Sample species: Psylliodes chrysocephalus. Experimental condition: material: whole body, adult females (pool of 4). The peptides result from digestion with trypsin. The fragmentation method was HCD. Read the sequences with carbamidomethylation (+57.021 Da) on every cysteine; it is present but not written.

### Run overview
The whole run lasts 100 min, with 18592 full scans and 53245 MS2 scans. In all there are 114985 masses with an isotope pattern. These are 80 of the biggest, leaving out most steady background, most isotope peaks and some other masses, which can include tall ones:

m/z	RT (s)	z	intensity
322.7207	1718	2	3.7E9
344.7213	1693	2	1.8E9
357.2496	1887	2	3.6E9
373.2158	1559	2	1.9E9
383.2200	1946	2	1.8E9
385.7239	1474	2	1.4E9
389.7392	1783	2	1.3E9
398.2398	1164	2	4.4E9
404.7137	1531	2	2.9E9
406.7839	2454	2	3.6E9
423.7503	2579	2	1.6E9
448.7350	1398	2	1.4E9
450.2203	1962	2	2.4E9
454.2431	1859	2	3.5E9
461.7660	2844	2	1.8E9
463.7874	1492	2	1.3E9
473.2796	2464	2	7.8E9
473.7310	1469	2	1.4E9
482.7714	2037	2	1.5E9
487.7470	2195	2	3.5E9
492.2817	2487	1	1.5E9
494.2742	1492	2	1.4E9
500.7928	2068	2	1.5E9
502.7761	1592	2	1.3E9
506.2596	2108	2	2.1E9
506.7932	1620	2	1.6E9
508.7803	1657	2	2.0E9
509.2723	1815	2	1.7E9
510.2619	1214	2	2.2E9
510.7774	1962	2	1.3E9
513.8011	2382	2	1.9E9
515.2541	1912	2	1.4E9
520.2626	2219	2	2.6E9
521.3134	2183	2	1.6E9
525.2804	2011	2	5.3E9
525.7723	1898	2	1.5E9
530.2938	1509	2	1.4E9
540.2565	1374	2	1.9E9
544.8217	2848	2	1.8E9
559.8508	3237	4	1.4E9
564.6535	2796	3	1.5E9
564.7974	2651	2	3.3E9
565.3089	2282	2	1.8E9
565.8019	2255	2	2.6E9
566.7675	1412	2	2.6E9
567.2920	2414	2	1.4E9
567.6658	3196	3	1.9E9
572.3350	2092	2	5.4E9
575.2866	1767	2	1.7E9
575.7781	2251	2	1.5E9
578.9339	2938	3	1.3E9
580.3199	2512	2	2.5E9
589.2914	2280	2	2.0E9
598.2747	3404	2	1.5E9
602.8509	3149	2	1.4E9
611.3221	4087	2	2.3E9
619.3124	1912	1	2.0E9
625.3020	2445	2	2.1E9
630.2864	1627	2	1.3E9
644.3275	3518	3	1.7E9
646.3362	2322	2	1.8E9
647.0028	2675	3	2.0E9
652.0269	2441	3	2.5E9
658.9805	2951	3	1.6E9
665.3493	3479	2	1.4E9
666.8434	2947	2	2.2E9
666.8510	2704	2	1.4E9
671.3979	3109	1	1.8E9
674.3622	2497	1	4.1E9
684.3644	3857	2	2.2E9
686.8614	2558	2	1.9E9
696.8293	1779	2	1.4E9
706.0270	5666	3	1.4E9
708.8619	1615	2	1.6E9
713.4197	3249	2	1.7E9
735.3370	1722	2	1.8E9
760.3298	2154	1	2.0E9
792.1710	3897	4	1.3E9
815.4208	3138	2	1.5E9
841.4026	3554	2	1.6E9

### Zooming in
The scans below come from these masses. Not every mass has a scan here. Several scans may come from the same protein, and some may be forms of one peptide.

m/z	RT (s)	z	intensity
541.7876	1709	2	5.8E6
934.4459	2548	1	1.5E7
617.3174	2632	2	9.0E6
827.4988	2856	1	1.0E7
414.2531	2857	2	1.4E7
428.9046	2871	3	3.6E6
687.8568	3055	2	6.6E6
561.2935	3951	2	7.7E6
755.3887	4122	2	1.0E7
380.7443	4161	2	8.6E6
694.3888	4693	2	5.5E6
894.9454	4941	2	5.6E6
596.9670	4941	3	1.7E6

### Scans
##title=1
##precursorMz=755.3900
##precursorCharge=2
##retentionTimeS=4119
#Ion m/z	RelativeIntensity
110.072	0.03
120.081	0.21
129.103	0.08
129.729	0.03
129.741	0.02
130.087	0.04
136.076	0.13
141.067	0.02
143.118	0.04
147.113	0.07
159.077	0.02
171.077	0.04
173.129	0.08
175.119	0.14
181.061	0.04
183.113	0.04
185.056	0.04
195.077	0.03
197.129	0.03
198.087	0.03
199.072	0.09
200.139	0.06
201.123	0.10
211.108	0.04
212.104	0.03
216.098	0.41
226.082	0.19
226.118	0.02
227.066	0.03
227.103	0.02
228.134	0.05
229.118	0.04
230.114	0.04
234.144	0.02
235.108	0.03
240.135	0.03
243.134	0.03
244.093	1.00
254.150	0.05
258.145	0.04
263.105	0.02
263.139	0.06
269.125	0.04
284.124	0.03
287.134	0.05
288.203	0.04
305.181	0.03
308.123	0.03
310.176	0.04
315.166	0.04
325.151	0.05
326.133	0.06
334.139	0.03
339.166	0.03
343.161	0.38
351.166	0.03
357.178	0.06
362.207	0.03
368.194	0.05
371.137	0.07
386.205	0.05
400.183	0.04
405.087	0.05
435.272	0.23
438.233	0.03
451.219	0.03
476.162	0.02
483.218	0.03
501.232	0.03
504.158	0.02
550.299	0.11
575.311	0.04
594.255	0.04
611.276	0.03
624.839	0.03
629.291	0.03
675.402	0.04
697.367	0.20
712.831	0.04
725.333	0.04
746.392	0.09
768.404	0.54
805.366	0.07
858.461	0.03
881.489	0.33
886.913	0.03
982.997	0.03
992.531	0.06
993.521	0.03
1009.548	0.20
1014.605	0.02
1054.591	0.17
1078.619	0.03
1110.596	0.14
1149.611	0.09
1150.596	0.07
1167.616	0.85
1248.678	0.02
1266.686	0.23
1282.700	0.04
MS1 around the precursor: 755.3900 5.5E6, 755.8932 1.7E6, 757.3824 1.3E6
Peak labels:
* 175.119 = y1
* 288.203 = y2
* 435.272 = y3
* 550.299 = y4
* 697.367 = y5
* 768.404 = y6
* 881.489 = y7
* 1009.548 = y8
* 1110.596 = y9
* 1167.616 = y10
* 1266.686 = y11
* 244.093 = b2
* 343.161 = b3
* 400.183 = b4
* 501.232 = b5
* 629.291 = b6
* 1149.611 = y10-H2O
* 1150.596 = y10-NH3
* 575.311 = y10-H2O^2
* 1248.678 = y11-H2O
* 624.839 = y11-H2O^2
* 226.082 = b2-H2O
* 227.066 = b2-NH3
* 325.151 = b3-H2O
* 326.133 = b3-NH3
* 483.218 = b5-H2O
* 611.276 = b6-H2O
* 216.098 = a2
* 315.166 = a3
* 141.067 = internal GT-H2O
* 159.077 = internal GT
* 201.123 = internal EV-CO
* 211.108 = internal EV-H2O
* 212.104 = internal TQ-H2O
* 229.118 = internal EV
* 230.114 = internal TQ
* 235.108 = internal FD-CO
* 240.135 = internal VGT-H2O
* 258.145 = internal VGT
* 263.105 = internal FD
* 269.125 = internal GTQ-H2O
* 287.134 = internal GTQ
* 334.139 = internal AFD
* 386.205 = internal VGTQ
* 120.081 = immonium F
Peptide call: NEVGTQIAFDFLR
Reliability: very high, 99%
Competing matches: none found
Protein: Aminopeptidase N (PSYICH_LOCUS12942, A0A9P0GJL7)

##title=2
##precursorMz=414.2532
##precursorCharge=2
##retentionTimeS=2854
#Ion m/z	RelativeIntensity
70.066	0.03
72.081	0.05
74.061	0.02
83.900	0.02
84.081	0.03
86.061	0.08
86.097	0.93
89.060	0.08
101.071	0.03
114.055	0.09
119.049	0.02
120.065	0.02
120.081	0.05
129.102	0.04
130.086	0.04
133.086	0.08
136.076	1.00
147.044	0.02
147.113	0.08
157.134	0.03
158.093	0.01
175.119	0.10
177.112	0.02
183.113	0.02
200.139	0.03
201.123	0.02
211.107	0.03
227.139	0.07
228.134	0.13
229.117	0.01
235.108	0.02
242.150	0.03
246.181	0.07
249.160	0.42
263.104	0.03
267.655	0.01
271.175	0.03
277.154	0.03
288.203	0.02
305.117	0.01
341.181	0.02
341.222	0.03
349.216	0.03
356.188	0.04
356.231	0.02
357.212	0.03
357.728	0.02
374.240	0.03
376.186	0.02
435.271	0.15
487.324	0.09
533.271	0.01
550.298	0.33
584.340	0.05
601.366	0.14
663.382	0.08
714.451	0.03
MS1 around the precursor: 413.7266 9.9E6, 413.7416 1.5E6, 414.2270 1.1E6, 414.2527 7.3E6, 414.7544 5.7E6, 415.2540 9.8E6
Peak labels:
* 147.113 = y1
* 246.181 = y2
* 374.240 = y3
* 487.324 = y4
* 601.366 = y5
* 714.451 = y6
* 357.728 = y6^2
* 114.055 = b1
* 227.139 = b2
* 341.181 = b3
* 129.102 = y1-H2O
* 130.086 = y1-NH3
* 356.231 = y3-H2O
* 357.212 = y3-NH3
* 584.340 = y5-NH3
* 349.216 = y6-NH3^2
* 663.382 = b6-H2O
* 86.061 = a1
* 72.081 = immonium V
* 84.081 = immonium K-NH3
* 86.097 = immonium L/I
* 101.071 = immonium Q
Peptide call: [+42.0106]-ALNLQVK
Reliability: very high, 99%
Competing matches: none found
Protein: Eukaryotic translation initiation factor 3 subunit F (PSYICH_LOCUS5008, A0A9P0GBX3)

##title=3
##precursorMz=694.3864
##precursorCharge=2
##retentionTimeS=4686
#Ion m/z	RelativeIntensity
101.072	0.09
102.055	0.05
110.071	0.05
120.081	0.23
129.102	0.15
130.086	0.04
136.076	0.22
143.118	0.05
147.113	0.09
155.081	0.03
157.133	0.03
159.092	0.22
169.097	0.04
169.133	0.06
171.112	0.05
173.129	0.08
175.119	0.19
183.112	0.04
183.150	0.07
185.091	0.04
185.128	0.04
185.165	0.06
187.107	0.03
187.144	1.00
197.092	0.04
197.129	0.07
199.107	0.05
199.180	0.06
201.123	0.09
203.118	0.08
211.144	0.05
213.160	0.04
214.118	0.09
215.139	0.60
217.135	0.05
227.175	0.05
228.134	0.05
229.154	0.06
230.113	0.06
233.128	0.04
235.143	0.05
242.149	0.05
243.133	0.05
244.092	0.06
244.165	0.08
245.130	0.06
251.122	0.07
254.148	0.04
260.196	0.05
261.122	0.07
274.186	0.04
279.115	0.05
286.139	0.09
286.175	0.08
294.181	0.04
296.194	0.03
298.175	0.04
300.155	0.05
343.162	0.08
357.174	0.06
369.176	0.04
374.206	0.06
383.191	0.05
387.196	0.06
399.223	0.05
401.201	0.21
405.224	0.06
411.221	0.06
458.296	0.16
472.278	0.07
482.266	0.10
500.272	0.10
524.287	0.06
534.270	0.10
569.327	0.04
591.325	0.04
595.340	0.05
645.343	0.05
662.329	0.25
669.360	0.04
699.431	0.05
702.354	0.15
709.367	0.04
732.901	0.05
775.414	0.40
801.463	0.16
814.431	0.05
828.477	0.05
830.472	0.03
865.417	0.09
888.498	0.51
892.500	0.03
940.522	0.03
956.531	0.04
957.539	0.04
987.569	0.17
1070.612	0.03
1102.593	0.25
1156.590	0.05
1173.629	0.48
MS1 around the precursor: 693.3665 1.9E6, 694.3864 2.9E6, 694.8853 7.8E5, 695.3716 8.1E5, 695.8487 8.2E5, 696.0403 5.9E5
Peak labels:
* 175.119 = y1
* 274.186 = y2
* 405.224 = y3
* 534.270 = y4
* 662.329 = y5
* 775.414 = y6
* 888.498 = y7
* 987.569 = y8
* 1102.593 = y9
* 1173.629 = y10
* 215.139 = b2
* 286.175 = b3
* 401.201 = b4
* 500.272 = b5
* 197.129 = b2-H2O
* 383.191 = b4-H2O
* 482.266 = b5-H2O
* 595.340 = b6-H2O
* 187.144 = a2
* 472.278 = a5
* 157.133 = internal LA-CO
* 185.128 = internal LA
* 185.165 = internal VL-CO
* 199.180 = internal LI-CO
* 213.160 = internal VL
* 227.175 = internal LI
* 242.149 = internal IQ
* 286.139 = internal ADV
* 300.155 = internal LAD
* 399.223 = internal LADV
* 101.072 = immonium Q
* 102.055 = immonium E
Peptide call: TLADVLIQEMVR
Reliability: very high, 99%
Competing matches: none found
Protein: Inositol polyphosphate 1-phosphatase (PSYICH_LOCUS13404, A0A9P0D8D4)

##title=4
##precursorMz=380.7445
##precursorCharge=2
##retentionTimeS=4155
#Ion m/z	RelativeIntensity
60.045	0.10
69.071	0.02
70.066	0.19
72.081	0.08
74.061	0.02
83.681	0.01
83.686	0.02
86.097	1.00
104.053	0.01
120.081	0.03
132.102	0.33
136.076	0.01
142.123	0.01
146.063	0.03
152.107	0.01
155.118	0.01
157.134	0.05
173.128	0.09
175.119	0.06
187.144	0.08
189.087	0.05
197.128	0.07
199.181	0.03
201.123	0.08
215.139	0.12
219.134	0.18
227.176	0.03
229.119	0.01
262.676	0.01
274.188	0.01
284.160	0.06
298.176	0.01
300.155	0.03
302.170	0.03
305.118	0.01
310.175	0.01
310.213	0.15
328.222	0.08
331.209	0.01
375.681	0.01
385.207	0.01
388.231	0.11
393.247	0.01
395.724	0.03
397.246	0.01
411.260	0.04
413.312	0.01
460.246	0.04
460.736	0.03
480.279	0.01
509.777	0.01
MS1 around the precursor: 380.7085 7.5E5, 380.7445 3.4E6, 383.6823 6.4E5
Peak labels:
* 132.102 = y1
* 219.134 = y2
* 215.139 = b2
* 328.222 = b3
* 201.123 = y2-H2O
* 302.170 = y3-H2O
* 197.128 = b2-H2O
* 310.213 = b3-H2O
* 187.144 = a2
* 189.087 = internal TS
* 199.181 = internal LL-CO
* 227.176 = internal LL
* 60.045 = immonium S
* 74.061 = immonium T
* 86.097 = immonium L/I
Peptide call: LTLLTSI
Reliability: moderate, 80%
Competing matches: none found
Protein: Eukaryotic translation initiation factor 3 subunit F (PSYICH_LOCUS5008, A0A9P0GBX3), if the peptide is right

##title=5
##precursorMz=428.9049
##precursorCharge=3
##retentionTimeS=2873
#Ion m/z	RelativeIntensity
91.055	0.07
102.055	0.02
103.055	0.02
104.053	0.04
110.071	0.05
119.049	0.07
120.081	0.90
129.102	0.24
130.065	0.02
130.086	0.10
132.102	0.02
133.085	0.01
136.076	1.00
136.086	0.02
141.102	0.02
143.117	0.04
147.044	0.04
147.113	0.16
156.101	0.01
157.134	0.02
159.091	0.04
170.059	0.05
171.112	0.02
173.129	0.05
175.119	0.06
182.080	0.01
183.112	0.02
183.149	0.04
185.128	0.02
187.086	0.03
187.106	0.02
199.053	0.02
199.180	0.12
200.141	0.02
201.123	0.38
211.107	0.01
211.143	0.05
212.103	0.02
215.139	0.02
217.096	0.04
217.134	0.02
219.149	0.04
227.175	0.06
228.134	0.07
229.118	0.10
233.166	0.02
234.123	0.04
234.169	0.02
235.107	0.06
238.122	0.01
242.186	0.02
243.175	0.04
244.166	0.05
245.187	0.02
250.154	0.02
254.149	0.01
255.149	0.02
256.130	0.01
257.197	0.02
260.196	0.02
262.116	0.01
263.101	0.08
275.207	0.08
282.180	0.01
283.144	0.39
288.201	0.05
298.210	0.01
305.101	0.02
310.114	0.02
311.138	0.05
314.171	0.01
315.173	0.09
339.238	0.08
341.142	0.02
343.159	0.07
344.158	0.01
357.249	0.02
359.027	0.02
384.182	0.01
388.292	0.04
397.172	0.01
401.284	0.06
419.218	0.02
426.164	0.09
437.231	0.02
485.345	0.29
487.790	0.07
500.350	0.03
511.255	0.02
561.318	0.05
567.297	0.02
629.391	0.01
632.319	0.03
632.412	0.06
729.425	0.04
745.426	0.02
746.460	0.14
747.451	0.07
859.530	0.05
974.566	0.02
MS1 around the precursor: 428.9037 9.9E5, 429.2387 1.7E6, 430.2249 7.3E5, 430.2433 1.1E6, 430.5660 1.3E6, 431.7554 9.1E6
Peak labels:
* 147.113 = y1
* 275.207 = y2
* 388.292 = y3
* 485.345 = y4
* 243.175 = y4^2
* 632.412 = y5
* 746.460 = y6
* 859.530 = y7
* 974.566 = y8
* 487.790 = y8^2
* 561.318 = y9^2
* 311.138 = b2
* 426.164 = b3
* 129.102 = y1-H2O
* 130.086 = y1-NH3
* 257.197 = y2-H2O
* 729.425 = y6-NH3
* 283.144 = a2
* 183.149 = internal PL-CO
* 201.123 = internal DI-CO
* 211.143 = internal PL
* 228.134 = internal IN
* 229.118 = internal DI
* 234.123 = internal NF-CO
* 235.107 = internal FD-CO
* 242.186 = internal LK
* 262.116 = internal NF
* 263.101 = internal FD
* 339.238 = internal PLK
* 343.159 = internal DIN
* 120.081 = immonium F
* 136.076 = immonium Y
Peptide call: YFDINFPLKK
Reliability: very high, 99%
Competing matches: none found
Protein: Aminopeptidase N (PSYICH_LOCUS12942, A0A9P0GJL7)

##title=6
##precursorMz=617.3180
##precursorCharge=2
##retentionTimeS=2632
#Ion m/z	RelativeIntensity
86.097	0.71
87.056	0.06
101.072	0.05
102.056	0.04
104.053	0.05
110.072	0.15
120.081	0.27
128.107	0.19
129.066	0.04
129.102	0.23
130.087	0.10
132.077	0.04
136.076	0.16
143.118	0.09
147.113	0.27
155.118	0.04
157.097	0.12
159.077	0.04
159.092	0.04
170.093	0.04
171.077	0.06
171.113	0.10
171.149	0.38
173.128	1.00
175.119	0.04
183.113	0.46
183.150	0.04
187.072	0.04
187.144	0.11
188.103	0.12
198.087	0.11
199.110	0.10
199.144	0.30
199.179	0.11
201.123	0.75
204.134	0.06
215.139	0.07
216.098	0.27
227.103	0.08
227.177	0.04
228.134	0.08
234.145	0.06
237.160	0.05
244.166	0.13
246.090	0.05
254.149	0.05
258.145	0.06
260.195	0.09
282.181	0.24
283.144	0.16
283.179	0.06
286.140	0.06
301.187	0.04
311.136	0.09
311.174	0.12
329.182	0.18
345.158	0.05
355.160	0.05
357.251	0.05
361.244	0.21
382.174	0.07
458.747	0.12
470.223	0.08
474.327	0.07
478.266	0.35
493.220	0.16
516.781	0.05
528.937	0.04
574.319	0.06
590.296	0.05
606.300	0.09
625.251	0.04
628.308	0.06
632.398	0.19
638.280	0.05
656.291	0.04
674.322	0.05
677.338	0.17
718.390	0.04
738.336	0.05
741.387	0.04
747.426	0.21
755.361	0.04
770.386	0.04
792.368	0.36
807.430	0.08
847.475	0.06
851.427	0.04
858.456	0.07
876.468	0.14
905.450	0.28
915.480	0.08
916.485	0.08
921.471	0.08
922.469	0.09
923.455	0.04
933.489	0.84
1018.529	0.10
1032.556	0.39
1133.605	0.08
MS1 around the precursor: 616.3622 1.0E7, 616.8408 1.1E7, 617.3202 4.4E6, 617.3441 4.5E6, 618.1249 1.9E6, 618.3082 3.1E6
Peak labels:
* 175.119 = y1
* 493.220 = y4
* 606.300 = y5
* 677.338 = y6
* 792.368 = y7
* 905.450 = y8
* 1018.529 = y9
* 216.098 = b2
* 329.182 = b3
* 198.087 = b2-H2O
* 311.174 = b3-H2O
* 87.056 = a1
* 188.103 = a2
* 301.187 = a3
* 86.097 = immonium L/I
Peptide call: NTLIDALGCTR
Reliability: very high, 99%
Competing matches: none found
Protein: Aminopeptidase N (PSYICH_LOCUS12942, A0A9P0GJL7)

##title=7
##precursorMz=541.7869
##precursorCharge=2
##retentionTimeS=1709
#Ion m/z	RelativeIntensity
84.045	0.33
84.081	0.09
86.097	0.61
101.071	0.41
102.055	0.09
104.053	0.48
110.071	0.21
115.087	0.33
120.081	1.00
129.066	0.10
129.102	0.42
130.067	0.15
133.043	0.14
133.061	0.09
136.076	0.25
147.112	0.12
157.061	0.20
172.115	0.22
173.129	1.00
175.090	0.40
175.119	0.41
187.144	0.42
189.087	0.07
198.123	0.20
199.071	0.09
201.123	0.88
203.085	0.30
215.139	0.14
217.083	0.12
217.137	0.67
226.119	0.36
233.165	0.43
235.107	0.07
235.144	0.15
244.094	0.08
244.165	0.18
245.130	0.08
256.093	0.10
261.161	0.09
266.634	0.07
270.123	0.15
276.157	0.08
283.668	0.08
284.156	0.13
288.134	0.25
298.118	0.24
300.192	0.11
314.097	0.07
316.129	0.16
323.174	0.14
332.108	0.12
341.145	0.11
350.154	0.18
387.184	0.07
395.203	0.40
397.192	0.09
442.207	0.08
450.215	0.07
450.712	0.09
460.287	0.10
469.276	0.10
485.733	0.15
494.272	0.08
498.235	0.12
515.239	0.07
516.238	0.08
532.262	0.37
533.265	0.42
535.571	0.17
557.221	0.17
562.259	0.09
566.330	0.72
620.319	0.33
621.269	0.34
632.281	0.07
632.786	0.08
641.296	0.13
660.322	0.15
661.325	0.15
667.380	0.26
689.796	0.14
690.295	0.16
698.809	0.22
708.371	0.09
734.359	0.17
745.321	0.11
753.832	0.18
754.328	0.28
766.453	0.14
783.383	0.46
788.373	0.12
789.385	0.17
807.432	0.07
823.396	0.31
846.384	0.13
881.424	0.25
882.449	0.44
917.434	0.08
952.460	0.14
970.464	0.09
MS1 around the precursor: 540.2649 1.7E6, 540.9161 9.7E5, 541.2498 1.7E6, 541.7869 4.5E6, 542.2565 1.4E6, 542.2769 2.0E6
Peak labels:
* 175.119 = y1
* 460.287 = y4
* 620.319 = y5
* 783.383 = y6
* 882.449 = y7
* 201.123 = b2
* 300.192 = b3
* 173.129 = a2
* 86.097 = immonium L/I
* 133.043 = immonium C(cam)
* 136.076 = immonium Y
Peptide call: SIVYCTAIR
Reliability: high, 95%
Competing matches: none found
Protein: Aminopeptidase N (PSYICH_LOCUS12942, A0A9P0GJL7)

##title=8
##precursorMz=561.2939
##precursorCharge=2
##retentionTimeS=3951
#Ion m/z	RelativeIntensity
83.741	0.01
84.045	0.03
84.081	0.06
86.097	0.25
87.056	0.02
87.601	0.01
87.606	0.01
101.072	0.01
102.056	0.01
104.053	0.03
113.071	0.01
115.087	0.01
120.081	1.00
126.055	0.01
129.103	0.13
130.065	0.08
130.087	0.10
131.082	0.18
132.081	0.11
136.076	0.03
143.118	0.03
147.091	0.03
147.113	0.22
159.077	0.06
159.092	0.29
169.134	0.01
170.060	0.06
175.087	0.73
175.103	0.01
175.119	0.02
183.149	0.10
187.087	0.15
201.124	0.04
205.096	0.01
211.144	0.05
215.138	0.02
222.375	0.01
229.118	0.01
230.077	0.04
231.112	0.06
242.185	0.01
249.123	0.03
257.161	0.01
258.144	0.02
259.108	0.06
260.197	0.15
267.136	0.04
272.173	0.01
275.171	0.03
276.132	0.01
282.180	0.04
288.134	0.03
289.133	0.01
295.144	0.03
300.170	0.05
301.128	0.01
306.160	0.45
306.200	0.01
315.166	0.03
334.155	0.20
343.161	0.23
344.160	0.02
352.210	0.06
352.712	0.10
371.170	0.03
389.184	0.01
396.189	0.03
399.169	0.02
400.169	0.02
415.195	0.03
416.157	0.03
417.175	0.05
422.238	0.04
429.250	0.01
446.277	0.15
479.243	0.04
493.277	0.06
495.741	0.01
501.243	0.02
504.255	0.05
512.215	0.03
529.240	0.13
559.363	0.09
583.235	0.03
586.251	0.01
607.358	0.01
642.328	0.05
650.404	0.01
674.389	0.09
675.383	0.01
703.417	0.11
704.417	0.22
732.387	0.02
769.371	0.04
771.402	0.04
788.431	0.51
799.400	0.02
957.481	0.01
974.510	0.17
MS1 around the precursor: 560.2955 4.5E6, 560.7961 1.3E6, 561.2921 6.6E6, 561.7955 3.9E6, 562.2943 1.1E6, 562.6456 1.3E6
Peak labels:
* 147.113 = y1
* 260.197 = y2
* 446.277 = y3
* 559.363 = y4
* 674.389 = y5
* 788.431 = y6
* 974.510 = y7
* 334.155 = b2
* 129.103 = y1-H2O
* 130.087 = y1-NH3
* 242.185 = y2-H2O
* 429.250 = y3-NH3
* 771.402 = y6-NH3
* 957.481 = y7-NH3
* 479.243 = y7-NH3^2
* 306.160 = a2
* 201.124 = internal DL-CO
* 229.118 = internal DL
* 230.077 = internal ND
* 300.170 = internal LW
* 301.128 = internal WN
* 343.161 = internal NDL
* 415.195 = internal DLW
* 416.157 = internal WND
* 529.240 = internal WNDL
* 84.081 = immonium K-NH3
* 86.097 = immonium L/I
* 87.056 = immonium N
* 120.081 = immonium F
* 159.092 = immonium W
Peptide call: FWNDLWLK
Reliability: very high, 99%
Competing matches: none found
Protein: Aminopeptidase N (PSYICH_LOCUS12942, A0A9P0GJL7)

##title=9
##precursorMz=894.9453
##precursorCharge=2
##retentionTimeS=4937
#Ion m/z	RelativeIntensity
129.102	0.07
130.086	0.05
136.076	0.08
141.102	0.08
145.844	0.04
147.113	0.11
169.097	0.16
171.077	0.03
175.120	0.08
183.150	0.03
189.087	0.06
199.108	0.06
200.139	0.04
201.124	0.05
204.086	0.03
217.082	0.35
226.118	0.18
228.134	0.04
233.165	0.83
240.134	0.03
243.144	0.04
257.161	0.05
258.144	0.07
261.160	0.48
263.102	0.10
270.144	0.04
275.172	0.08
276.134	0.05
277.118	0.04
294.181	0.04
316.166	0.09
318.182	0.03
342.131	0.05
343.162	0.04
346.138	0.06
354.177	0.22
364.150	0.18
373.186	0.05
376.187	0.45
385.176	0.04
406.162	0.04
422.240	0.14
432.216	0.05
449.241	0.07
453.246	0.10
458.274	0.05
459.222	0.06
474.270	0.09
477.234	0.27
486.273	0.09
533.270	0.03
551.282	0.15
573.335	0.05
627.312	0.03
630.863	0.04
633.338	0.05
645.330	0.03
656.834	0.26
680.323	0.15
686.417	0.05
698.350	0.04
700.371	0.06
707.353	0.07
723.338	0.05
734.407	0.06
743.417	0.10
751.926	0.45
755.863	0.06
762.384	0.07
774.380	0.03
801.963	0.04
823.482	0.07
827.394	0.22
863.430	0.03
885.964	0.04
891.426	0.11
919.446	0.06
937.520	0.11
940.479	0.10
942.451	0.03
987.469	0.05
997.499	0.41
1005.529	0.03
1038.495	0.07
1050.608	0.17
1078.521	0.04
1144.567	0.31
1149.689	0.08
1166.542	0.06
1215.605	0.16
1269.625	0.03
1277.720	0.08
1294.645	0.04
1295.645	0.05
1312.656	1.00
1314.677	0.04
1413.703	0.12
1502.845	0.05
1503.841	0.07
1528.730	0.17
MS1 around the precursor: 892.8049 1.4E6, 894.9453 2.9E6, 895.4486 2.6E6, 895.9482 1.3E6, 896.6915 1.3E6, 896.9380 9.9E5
Peak labels:
* 147.113 = y1
* 275.172 = y2
* 422.240 = y3
* 551.282 = y4
* 680.323 = y5
* 827.394 = y6
* 940.479 = y7
* 997.499 = y8
* 1144.567 = y9
* 1215.605 = y10
* 1312.656 = y11
* 656.834 = y11^2
* 1413.703 = y12
* 707.353 = y12^2
* 1528.730 = y13
* 261.160 = b2
* 376.187 = b3
* 477.234 = b4
* 645.330 = b6
* 129.102 = y1-H2O
* 130.086 = y1-NH3
* 257.161 = y2-H2O
* 258.144 = y2-NH3
* 533.270 = y4-H2O
* 1294.645 = y11-H2O
* 698.350 = y12-H2O^2
* 755.863 = y13-H2O^2
* 459.222 = b4-H2O
* 627.312 = b6-H2O
* 774.380 = b7-H2O
* 233.165 = a2
* 449.241 = a4
* 141.102 = internal PA-CO
* 169.097 = internal PA
* 189.087 = internal DT-CO
* 199.108 = internal TP
* 217.082 = internal DT
* 263.102 = internal FD
* 270.144 = internal TPA
* 276.134 = internal FQ
* 277.118 = internal FE
* 316.166 = internal PAF
* 318.182 = internal FGL
* 346.138 = internal FDT-H2O
* 364.150 = internal FDT
* 373.186 = internal PAFG
* 406.162 = internal FEE
* 486.273 = internal PAFGL
* 633.338 = internal PAFGLF
* 1295.645 = y11-H2O 13C
Peptide call: LFDTPAFGLFEEFQK
Reliability: very high, 99%
Competing matches: none found
Protein: Aminopeptidase N (PSYICH_LOCUS12942, A0A9P0GJL7)

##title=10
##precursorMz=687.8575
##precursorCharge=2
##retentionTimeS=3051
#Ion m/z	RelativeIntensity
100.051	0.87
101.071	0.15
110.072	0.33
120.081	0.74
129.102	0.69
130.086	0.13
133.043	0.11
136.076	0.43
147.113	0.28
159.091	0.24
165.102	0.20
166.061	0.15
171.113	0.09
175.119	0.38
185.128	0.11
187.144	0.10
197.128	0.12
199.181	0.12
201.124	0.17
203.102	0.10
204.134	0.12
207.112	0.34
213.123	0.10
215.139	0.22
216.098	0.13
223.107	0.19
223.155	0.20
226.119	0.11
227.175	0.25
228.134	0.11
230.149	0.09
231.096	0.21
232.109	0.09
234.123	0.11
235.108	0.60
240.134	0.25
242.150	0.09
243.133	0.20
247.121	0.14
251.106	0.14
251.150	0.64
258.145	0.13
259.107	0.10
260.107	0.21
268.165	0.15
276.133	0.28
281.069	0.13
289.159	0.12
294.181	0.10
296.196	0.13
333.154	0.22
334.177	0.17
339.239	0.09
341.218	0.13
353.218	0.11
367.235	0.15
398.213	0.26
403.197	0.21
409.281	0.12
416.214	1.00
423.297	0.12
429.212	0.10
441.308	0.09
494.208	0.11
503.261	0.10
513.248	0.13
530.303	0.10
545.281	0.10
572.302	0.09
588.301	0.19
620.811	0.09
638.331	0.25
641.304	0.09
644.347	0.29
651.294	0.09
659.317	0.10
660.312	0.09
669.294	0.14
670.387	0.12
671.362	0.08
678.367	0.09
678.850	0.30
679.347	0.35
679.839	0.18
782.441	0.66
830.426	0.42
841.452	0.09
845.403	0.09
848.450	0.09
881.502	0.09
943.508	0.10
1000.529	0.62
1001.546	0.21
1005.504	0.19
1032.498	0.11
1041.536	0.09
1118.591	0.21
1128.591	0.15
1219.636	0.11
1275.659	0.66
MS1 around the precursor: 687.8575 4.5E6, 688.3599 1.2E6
Peak labels:
* 147.113 = y1
* 204.134 = y2
* 416.214 = y4
* 572.302 = y6
* 782.441 = y8
* 881.502 = y9
* 1041.536 = y10
* 235.108 = b2
* 334.177 = b3
* 494.208 = b4
* 129.102 = y1-H2O
* 130.086 = y1-NH3
* 207.112 = a2
* 678.850 = precursor-H2O^2
* 679.347 = precursor-NH3^2
* 268.165 = internal PLG
* 367.235 = internal VPLG
* 133.043 = immonium C(cam)
* 136.076 = immonium Y
Peptide call: AYVCVPLGVPN[+0.9840]GK
Reliability: very high, 98%
Competing matches: none found
Protein: Eukaryotic translation initiation factor 3 subunit F (PSYICH_LOCUS5008, A0A9P0GBX3)

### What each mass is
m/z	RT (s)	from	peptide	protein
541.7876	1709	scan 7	SIVYCTAIR	Aminopeptidase N (A0A9P0GJL7)
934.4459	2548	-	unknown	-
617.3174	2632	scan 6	NTLIDALGCTR	Aminopeptidase N (A0A9P0GJL7)
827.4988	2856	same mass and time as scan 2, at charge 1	[+42.0106]-ALNLQVK	Eukaryotic translation initiation factor 3 subunit F (A0A9P0GBX3)
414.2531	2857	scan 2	[+42.0106]-ALNLQVK	Eukaryotic translation initiation factor 3 subunit F (A0A9P0GBX3)
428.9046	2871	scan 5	YFDINFPLKK	Aminopeptidase N (A0A9P0GJL7)
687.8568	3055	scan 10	AYVCVPLGVPN[+0.9840]GK	Eukaryotic translation initiation factor 3 subunit F (A0A9P0GBX3)
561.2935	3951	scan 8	FWNDLWLK	Aminopeptidase N (A0A9P0GJL7)
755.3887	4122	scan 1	NEVGTQIAFDFLR	Aminopeptidase N (A0A9P0GJL7)
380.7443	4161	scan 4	LTLLTSI (uncertain)	Eukaryotic translation initiation factor 3 subunit F (A0A9P0GBX3), if the peptide is right
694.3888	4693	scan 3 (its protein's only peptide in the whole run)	TLADVLIQEMVR	Inositol polyphosphate 1-phosphatase (A0A9P0D8D4) (rests on one peptide)
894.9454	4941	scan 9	LFDTPAFGLFEEFQK	Aminopeptidase N (A0A9P0GJL7)
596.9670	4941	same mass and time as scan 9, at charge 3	LFDTPAFGLFEEFQK	Aminopeptidase N (A0A9P0GJL7)

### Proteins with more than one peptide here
- Scans 1, 5, 6, 7, 8 and 9: 6 peptides of Aminopeptidase N (PSYICH_LOCUS12942, A0A9P0GJL7). These scans cover residues 387-396, 459-466, 767-781, 846-854, 878-888 and 920-932 of its 1042 residues.
- Scans 2 and 10: 2 peptides of Eukaryotic translation initiation factor 3 subunit F (PSYICH_LOCUS5008, A0A9P0GBX3). These scans cover residues 2-8 and 130-142 of its 278 residues. Scan 4 may belong here too.